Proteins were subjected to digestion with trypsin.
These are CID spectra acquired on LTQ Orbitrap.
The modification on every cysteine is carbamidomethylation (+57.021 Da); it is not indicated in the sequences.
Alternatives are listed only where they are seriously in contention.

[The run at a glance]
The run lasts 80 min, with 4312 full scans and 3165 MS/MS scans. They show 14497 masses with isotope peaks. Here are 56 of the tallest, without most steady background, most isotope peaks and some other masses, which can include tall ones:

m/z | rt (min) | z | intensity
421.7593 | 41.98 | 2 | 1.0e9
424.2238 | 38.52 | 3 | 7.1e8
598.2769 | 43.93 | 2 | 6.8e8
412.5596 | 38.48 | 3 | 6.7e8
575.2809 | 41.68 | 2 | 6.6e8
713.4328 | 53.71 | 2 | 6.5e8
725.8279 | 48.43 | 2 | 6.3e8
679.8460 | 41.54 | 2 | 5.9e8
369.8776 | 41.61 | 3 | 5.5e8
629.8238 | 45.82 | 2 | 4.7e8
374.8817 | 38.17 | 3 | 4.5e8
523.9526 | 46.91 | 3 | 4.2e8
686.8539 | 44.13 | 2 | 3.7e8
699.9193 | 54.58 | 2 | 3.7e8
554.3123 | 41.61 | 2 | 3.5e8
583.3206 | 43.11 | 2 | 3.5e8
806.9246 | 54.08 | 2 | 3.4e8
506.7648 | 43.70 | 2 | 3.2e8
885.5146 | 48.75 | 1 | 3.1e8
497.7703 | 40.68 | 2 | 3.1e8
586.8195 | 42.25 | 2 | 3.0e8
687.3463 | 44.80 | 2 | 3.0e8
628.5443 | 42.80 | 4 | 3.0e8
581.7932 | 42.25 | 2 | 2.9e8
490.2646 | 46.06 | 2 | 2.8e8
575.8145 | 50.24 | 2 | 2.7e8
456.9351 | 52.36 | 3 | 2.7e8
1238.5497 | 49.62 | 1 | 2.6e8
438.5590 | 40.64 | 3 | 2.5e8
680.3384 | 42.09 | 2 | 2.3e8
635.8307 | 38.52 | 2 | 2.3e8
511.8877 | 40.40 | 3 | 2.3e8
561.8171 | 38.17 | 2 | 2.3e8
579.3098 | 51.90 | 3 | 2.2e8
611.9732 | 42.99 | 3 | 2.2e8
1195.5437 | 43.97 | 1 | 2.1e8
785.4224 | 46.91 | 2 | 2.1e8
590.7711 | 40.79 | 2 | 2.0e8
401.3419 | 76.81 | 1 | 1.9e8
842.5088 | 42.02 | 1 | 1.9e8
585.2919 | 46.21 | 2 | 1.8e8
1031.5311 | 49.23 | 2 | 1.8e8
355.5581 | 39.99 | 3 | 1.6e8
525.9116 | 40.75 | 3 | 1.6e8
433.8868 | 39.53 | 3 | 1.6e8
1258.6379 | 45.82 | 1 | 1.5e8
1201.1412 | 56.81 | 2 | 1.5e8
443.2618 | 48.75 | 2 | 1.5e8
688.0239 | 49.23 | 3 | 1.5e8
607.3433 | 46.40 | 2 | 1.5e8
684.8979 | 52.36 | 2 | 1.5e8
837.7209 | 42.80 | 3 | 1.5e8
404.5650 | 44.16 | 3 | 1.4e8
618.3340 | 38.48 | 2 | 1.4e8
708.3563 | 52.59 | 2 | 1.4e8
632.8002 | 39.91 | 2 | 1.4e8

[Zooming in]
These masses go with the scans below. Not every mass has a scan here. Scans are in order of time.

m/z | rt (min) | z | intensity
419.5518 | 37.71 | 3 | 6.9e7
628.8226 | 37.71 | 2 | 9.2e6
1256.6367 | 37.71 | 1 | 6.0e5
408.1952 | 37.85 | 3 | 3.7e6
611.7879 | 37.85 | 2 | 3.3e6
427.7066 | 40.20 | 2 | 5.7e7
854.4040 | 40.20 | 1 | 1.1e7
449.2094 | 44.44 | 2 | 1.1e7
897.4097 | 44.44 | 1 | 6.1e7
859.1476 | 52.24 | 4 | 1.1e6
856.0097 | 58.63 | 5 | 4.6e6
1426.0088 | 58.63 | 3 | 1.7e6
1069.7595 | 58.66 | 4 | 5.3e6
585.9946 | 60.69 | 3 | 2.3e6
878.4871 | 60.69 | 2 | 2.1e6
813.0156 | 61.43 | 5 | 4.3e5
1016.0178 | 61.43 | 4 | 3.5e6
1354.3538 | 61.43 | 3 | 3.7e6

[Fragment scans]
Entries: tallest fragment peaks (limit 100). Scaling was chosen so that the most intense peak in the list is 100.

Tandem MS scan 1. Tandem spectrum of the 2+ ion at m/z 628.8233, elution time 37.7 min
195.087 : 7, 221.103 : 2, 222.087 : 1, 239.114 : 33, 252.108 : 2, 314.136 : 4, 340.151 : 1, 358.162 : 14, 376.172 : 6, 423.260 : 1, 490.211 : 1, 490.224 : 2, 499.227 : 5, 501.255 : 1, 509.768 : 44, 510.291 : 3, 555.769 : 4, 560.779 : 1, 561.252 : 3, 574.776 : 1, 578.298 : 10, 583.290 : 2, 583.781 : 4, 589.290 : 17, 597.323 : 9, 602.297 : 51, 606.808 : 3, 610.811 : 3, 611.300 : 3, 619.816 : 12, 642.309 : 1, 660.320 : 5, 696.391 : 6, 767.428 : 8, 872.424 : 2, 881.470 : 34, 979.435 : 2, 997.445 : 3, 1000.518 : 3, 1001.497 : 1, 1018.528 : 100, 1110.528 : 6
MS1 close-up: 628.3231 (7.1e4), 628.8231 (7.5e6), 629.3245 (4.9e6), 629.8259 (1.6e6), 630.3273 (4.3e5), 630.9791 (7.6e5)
Fragment ions:
m/z 423.260: y3 +YIK
m/z 510.291: y4 +S
m/z 597.323: y5 +S
m/z 696.391: y6 +V
m/z 767.428: y7 +A
m/z 881.470: y8 +N
m/z 1018.528: y9 +H
m/z 509.768: y9^2+
m/z 578.298: y10^2+ +H
m/z 239.114: b2 +TH
m/z 376.172: b3 +H
m/z 490.211: b4 +N
m/z 561.252: b5 +A
m/z 660.320: b6 +V
m/z 997.445: b9 +SSY
m/z 499.227: b9^2+
m/z 1110.528: b10 +I
m/z 555.769: b10^2+
m/z 1000.518: y9-18
m/z 1001.497: y9-17
m/z 501.255: y9-17^2+
m/z 221.103: b2-18
m/z 358.162: b3-18
m/z 642.309: b6-18
m/z 979.435: b9-18
m/z 490.224: b9-18^2+
m/z 619.816: p-18^2+
m/z 252.108: int. HN
Hits:
1) THHNAVSSYIK [0.99]

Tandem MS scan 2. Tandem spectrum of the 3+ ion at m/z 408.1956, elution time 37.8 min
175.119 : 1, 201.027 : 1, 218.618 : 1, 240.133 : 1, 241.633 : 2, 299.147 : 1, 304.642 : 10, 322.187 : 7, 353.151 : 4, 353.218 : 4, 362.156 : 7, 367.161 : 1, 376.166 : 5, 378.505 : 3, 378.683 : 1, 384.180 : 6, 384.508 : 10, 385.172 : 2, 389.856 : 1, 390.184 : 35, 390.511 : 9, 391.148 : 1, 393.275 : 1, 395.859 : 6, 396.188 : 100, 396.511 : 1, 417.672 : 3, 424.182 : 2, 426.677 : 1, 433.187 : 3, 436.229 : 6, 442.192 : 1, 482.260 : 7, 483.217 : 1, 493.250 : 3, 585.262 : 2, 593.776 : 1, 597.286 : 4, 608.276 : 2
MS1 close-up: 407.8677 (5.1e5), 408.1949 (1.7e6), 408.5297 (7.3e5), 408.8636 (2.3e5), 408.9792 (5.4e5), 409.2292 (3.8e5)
Fragment ions:
m/z 175.119: y1 +R
m/z 322.187: y2 +F
m/z 436.229: y3 +N
m/z 218.618: y3^2+
m/z 493.250: y4 +G
m/z 608.276: y5 +N(+0.98)
m/z 304.642: y5^2+
m/z 362.156: y6^2+ +D
m/z 426.677: y7^2+ +E
m/z 483.217: y8^2+ +I
m/z 353.151: y6-18^2+
m/z 417.672: y7-18^2+
m/z 240.133: b2-18
m/z 353.218: b3-18
m/z 482.260: b4-18
m/z 241.633: b4-18^2+
m/z 597.286: b5-18
m/z 299.147: b5-18^2+
m/z 385.172: b7-18^2+
m/z 442.192: b8-18^2+
Hits:
1) EKIEDN(+0.98)GNFR [0.99]

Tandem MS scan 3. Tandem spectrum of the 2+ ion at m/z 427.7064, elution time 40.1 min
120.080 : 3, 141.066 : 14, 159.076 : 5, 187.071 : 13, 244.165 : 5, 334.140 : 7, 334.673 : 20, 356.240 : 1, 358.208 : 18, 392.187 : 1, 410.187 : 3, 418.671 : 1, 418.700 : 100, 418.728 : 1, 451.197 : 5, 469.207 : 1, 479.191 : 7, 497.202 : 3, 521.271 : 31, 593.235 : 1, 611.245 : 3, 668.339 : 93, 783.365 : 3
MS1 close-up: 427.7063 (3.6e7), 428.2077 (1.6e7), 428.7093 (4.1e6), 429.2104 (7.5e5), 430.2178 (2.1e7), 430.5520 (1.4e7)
Fragment ions:
m/z 244.165: y2 +PK
m/z 358.208: y3 +N
m/z 521.271: y4 +Y
m/z 668.339: y5 +F
m/z 334.673: y5^2+
m/z 783.365: y6 +D
m/z 392.187: y6^2+
m/z 187.071: b2 +AD
m/z 334.140: b3 +F
m/z 497.202: b4 +Y
m/z 611.245: b5 +N
m/z 479.191: b4-18
m/z 593.235: b5-18
m/z 159.076: a2
m/z 469.207: a4
m/z 418.700: p-18^2+
m/z 120.080: immonium F
Hits:
1) ADFYNPK [0.99]

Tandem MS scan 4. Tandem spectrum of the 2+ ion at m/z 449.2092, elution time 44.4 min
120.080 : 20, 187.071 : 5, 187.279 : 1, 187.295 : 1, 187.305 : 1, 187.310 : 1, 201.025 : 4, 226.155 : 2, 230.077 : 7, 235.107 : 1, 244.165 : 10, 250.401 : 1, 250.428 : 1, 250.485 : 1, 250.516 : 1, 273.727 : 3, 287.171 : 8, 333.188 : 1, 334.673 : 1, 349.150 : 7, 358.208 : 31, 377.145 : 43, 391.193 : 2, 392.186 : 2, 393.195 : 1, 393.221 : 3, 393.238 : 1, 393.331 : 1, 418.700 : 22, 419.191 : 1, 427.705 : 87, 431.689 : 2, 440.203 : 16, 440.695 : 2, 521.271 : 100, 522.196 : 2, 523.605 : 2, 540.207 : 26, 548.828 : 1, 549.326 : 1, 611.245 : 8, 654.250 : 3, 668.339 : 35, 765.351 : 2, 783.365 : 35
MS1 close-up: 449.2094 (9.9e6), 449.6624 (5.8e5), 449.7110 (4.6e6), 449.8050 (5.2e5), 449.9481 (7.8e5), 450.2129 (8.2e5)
Compared with scan 3, this peptide measures about 43.01 Da heavier. Shared peaks include scan 3's y2, y3, y4, y5, y5^2+, y6 and y6^2+. Moved by the same mass: scan 3's b2 to 230.077, b3 to 377.145, b4 to 540.207, b5 to 654.250.
Fragment ions:
m/z 244.165: y2 +PK
m/z 358.208: y3 +N
m/z 521.271: y4 +Y
m/z 668.339: y5 +F
m/z 334.673: y5^2+
m/z 783.365: y6 +D
m/z 392.186: y6^2+
m/z 230.077: b2 +(+43.01)-AD
m/z 377.145: b3 +F
m/z 540.207: b4 +Y
m/z 654.250: b5 +N
m/z 226.155: y2-18
m/z 765.351: y6-18
m/z 522.196: b4-18
m/z 349.150: a3
m/z 440.203: p-18^2+
m/z 440.695: p-17^2+
m/z 120.080: immonium F
Hits:
1) (+43.01)-ADFYNPK [0.90]

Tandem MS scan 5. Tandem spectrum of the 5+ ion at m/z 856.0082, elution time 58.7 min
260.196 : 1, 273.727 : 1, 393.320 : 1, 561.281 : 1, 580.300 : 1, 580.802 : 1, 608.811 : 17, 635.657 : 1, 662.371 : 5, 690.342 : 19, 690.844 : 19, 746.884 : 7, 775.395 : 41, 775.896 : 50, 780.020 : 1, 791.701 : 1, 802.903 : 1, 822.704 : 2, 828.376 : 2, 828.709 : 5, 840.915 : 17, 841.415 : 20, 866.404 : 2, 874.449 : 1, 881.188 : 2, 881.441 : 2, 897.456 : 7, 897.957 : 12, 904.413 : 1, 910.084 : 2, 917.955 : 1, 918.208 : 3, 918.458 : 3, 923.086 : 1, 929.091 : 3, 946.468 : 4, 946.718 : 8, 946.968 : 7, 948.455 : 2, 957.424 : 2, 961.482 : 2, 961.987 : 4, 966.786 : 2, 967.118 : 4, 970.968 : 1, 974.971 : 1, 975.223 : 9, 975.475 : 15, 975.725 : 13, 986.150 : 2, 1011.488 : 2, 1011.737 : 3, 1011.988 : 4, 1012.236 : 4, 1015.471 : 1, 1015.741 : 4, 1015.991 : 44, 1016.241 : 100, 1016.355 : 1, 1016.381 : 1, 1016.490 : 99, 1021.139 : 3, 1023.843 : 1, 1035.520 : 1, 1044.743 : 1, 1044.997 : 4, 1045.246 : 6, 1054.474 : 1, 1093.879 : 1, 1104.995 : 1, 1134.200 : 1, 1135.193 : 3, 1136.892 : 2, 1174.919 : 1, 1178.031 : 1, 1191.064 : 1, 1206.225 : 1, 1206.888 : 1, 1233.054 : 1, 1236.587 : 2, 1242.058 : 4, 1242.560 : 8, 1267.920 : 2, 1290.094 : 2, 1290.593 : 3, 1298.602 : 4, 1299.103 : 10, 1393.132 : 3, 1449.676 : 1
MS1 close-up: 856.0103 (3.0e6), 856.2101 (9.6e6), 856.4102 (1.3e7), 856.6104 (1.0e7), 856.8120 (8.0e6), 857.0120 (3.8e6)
Fragment ions:
m/z 260.196: y2 +IK
m/z 662.371: y6
m/z 874.449: y8 +PD
m/z 580.300: y10^2+ +RE
m/z 608.811: y11^2+ +G
m/z 690.342: y12^2+ +Y
m/z 746.884: y13^2+ +L
m/z 775.395: y14^2+ +G
m/z 840.915: y15^2+ +M
m/z 897.456: y16^2+ +L
m/z 961.482: y17^2+ +Q
m/z 1178.031: b20^2+
m/z 1242.058: b21^2+ +Q
m/z 828.376: b21^3+
m/z 1298.602: b22^2+ +L
m/z 1233.054: b21-18^2+
m/z 1290.094: b22-17^2+
m/z 580.802: y10^2+ 13C
m/z 690.844: y12^2+ 13C
m/z 775.896: y14^2+ 13C
m/z 828.709: b21^3+ 13C
m/z 841.415: y15^2+ 13C
m/z 897.957: y16^2+ 13C
m/z 961.987: y17^2+ 13C
m/z 1242.560: b21^2+ 13C
m/z 1290.593: b22-17^2+ 13C
m/z 1299.103: b22^2+ 13C
Hits:
1) TDYDNFLMAHLINEKDGETFQLMGLYGREPDLSSDIK [0.90]

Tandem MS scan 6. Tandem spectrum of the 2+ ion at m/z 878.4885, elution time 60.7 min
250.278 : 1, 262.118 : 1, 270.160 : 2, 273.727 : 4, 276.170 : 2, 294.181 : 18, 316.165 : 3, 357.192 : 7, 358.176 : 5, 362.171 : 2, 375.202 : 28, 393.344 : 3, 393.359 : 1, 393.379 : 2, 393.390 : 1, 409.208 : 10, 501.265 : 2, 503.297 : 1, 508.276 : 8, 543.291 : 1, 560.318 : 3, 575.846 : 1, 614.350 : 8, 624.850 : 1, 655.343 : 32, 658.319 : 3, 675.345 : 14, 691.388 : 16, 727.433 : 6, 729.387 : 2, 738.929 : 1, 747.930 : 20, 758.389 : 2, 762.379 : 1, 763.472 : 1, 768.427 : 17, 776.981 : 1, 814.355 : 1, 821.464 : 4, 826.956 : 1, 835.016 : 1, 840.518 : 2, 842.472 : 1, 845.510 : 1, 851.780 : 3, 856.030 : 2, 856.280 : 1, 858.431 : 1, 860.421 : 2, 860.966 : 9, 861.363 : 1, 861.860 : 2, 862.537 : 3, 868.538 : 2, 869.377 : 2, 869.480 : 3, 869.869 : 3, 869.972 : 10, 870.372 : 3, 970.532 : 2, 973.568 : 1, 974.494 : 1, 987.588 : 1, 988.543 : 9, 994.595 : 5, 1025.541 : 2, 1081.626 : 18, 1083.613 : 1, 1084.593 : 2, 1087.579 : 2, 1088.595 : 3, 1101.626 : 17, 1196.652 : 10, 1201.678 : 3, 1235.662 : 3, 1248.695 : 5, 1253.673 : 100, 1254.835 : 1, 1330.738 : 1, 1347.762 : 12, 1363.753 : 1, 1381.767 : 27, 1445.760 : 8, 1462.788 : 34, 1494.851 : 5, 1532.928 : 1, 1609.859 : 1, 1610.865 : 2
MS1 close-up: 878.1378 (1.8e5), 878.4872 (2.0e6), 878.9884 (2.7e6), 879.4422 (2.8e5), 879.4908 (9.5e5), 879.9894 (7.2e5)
Fragment ions:
m/z 294.181: y2 +FK
m/z 409.208: y3 +D
m/z 508.276: y4 +V
m/z 655.343: y5 +F
m/z 768.427: y6 +I
m/z 994.595: y8 +LI
m/z 1081.626: y9 +S
m/z 1196.652: y10 +D
m/z 1253.673: y11 +G
m/z 1381.767: y12 +K
m/z 691.388: y12^2+
m/z 1494.851: y13 +L
m/z 747.930: y13^2+
m/z 821.464: y14^2+ +F
m/z 262.118: b2 +NF
m/z 375.202: b3 +L
m/z 503.297: b4 +K
m/z 560.318: b5 +G
m/z 675.345: b6 +D
m/z 762.379: b7 +S
m/z 988.543: b9 +LI
m/z 1101.626: b10 +I
m/z 1248.695: b11 +F
m/z 624.850: b11^2+
m/z 1347.762: b12 +V
m/z 1462.788: b13 +D
m/z 1609.859: b14 +F
m/z 276.170: y2-18
m/z 1235.662: y11-18
m/z 1363.753: y12-18
m/z 738.929: y13-18^2+
m/z 357.192: b3-18
m/z 358.176: b3-17
m/z 543.291: b5-17
m/z 658.319: b6-17
m/z 858.431: b8-17
m/z 970.532: b9-18
m/z 1083.613: b10-18
m/z 1084.593: b10-17
m/z 1330.738: b12-17
m/z 1445.760: b13-17
m/z 869.480: p-18^2+
m/z 869.972: p-17^2+
m/z 362.171: int. FVD
m/z 1610.865: b14 13C
Hits:
1) NFLKGDSLIIFVDFK [0.99]

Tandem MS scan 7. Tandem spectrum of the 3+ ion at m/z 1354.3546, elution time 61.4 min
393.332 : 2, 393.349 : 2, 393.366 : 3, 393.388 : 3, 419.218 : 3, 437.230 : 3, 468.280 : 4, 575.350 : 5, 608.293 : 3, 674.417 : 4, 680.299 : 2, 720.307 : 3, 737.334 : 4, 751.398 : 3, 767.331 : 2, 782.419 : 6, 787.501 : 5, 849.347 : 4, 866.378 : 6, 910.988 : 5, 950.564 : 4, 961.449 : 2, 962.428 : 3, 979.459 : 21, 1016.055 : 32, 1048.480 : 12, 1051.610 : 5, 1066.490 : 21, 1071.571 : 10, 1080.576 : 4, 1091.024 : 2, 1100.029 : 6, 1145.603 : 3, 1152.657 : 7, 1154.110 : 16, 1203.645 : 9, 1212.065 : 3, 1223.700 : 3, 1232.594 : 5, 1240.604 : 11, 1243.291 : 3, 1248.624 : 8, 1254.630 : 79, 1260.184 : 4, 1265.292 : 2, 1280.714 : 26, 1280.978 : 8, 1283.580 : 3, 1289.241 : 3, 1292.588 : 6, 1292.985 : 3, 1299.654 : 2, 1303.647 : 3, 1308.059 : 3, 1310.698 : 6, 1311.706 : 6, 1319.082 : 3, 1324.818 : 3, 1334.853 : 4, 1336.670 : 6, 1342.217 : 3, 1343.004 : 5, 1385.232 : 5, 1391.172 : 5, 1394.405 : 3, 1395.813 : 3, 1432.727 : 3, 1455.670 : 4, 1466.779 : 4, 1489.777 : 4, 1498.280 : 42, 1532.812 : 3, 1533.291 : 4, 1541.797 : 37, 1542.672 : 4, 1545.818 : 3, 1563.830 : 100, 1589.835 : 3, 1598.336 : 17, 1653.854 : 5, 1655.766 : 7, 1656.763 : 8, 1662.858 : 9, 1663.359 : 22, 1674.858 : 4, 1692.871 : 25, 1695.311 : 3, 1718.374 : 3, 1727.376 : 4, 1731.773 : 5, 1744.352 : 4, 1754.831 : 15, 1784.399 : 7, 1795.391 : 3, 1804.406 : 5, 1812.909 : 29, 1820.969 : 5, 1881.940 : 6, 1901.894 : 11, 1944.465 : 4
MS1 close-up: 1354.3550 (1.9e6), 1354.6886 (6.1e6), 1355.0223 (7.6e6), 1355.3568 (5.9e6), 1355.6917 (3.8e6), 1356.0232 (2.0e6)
Fragment ions:
m/z 575.350: y5
m/z 674.417: y6 +V
m/z 787.501: y7 +L
m/z 950.564: y8 +Y
m/z 1051.610: y9 +T
m/z 1152.657: y10 +T
m/z 1223.700: y11 +A
m/z 1280.714: y12 +G
m/z 1466.779: y14 +GE
m/z 1563.830: y15 +P
m/z 782.419: y15^2+
m/z 1692.871: y16 +E
m/z 1820.969: y17 +K
m/z 910.988: y17^2+
m/z 1016.055: y19^2+ +PL
m/z 1080.576: y20^2+ +E
m/z 1154.110: y21^2+ +F
m/z 1203.645: y22^2+ +V
m/z 1260.184: y23^2+ +L
m/z 1385.232: y25^2+ +SY
m/z 1498.280: y27^2+ +PE
m/z 1541.797: y28^2+ +S
m/z 1598.336: y29^2+ +L
m/z 1662.858: y30^2+ +E
m/z 1727.376: y31^2+ +E
m/z 1784.399: y32^2+ +N
m/z 1812.909: y33^2+ +G
m/z 1254.630: y34^3+ +H
m/z 437.230: b3 +WLH
m/z 608.293: b5 +GN
m/z 737.334: b6 +E
m/z 866.378: b7 +E
m/z 979.459: b8 +L
m/z 1066.490: b9 +S
m/z 1292.588: b11 +PE
m/z 1542.672: b13 +SY
m/z 1655.766: b14 +L
m/z 1754.831: b15 +V
m/z 1901.894: b16 +F
m/z 1391.172: b24^2+
m/z 1545.818: y15-18
m/z 1674.858: y16-18
m/z 1071.571: y20-18^2+
m/z 1145.603: y21-17^2+
m/z 1489.777: y27-17^2+
m/z 1533.291: y28-17^2+
m/z 1589.835: y29-17^2+
m/z 1653.854: y30-18^2+
m/z 1718.374: y31-18^2+
m/z 1804.406: y33-17^2+
m/z 419.218: b3-18
m/z 720.307: b6-17
m/z 849.347: b7-17
m/z 961.449: b8-18
m/z 962.428: b8-17
m/z 1048.480: b9-18
m/z 1240.604: b21-18^2+
m/z 468.280: int. EPLK
m/z 1656.763: b14 13C
m/z 1663.359: y30^2+ 13C
Hits:
1) WLHGNEELSPESYLVFEPLKEPGEGATTYLVTSVLR [0.99]

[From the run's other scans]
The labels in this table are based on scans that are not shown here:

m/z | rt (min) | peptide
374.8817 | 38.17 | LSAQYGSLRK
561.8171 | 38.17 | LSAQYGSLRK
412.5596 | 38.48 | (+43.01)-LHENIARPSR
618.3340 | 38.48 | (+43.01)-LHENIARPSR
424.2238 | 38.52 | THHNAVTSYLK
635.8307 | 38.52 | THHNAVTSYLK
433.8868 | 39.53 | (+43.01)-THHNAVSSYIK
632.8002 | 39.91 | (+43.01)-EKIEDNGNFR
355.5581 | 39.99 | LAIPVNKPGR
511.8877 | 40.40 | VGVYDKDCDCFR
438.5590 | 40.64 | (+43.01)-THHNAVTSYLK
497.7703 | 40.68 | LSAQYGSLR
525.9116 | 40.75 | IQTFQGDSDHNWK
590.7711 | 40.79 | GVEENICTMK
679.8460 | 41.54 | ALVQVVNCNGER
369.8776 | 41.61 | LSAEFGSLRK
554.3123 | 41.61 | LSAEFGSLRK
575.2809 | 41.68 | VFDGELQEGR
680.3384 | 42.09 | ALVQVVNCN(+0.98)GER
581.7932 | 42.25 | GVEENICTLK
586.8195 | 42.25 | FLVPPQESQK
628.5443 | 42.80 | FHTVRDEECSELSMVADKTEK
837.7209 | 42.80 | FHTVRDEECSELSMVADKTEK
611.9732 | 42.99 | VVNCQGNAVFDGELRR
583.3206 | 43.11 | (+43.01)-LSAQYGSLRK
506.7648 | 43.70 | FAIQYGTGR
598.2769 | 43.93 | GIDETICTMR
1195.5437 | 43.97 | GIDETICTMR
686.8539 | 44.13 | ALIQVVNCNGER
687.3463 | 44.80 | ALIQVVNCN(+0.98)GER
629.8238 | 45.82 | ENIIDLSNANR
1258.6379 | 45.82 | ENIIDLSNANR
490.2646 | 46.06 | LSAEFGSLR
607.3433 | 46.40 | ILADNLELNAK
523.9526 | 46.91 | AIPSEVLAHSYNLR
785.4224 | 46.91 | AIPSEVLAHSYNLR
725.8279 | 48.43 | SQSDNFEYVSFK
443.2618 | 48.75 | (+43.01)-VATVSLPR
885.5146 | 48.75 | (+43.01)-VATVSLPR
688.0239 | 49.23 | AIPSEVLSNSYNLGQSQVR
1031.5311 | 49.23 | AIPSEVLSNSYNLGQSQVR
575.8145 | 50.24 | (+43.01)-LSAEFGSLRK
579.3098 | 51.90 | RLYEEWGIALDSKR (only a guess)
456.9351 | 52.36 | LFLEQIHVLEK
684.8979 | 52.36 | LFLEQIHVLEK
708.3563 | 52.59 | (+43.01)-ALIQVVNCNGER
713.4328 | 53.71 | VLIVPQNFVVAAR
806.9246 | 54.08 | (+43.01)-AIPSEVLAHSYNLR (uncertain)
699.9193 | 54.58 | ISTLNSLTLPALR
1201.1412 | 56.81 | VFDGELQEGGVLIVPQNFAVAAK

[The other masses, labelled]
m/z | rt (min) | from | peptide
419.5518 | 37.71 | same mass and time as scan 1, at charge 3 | THHNAVSSYIK
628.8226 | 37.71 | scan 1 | THHNAVSSYIK
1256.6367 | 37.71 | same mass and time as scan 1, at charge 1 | THHNAVSSYIK
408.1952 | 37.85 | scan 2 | EKIEDN(+0.98)GNFR
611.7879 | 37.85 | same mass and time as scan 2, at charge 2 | EKIEDN(+0.98)GNFR
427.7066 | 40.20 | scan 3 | ADFYNPK
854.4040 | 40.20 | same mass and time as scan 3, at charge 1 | ADFYNPK
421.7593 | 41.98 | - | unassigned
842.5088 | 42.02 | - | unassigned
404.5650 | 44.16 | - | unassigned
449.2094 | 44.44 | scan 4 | (+43.01)-ADFYNPK
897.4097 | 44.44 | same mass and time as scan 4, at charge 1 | (+43.01)-ADFYNPK
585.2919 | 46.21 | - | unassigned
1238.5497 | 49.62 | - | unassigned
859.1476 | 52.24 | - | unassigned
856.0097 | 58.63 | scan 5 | TDYDNFLMAHLINEKDGETFQLMGLYGREPDLSSDIK
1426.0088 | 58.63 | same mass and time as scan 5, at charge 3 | TDYDNFLMAHLINEKDGETFQLMGLYGREPDLSSDIK
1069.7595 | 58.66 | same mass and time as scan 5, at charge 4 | TDYDNFLMAHLINEKDGETFQLMGLYGREPDLSSDIK
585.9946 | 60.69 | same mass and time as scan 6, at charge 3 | NFLKGDSLIIFVDFK
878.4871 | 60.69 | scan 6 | NFLKGDSLIIFVDFK
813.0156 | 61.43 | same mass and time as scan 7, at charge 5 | WLHGNEELSPESYLVFEPLKEPGEGATTYLVTSVLR
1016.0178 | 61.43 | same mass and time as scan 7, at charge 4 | WLHGNEELSPESYLVFEPLKEPGEGATTYLVTSVLR
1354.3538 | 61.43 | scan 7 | WLHGNEELSPESYLVFEPLKEPGEGATTYLVTSVLR
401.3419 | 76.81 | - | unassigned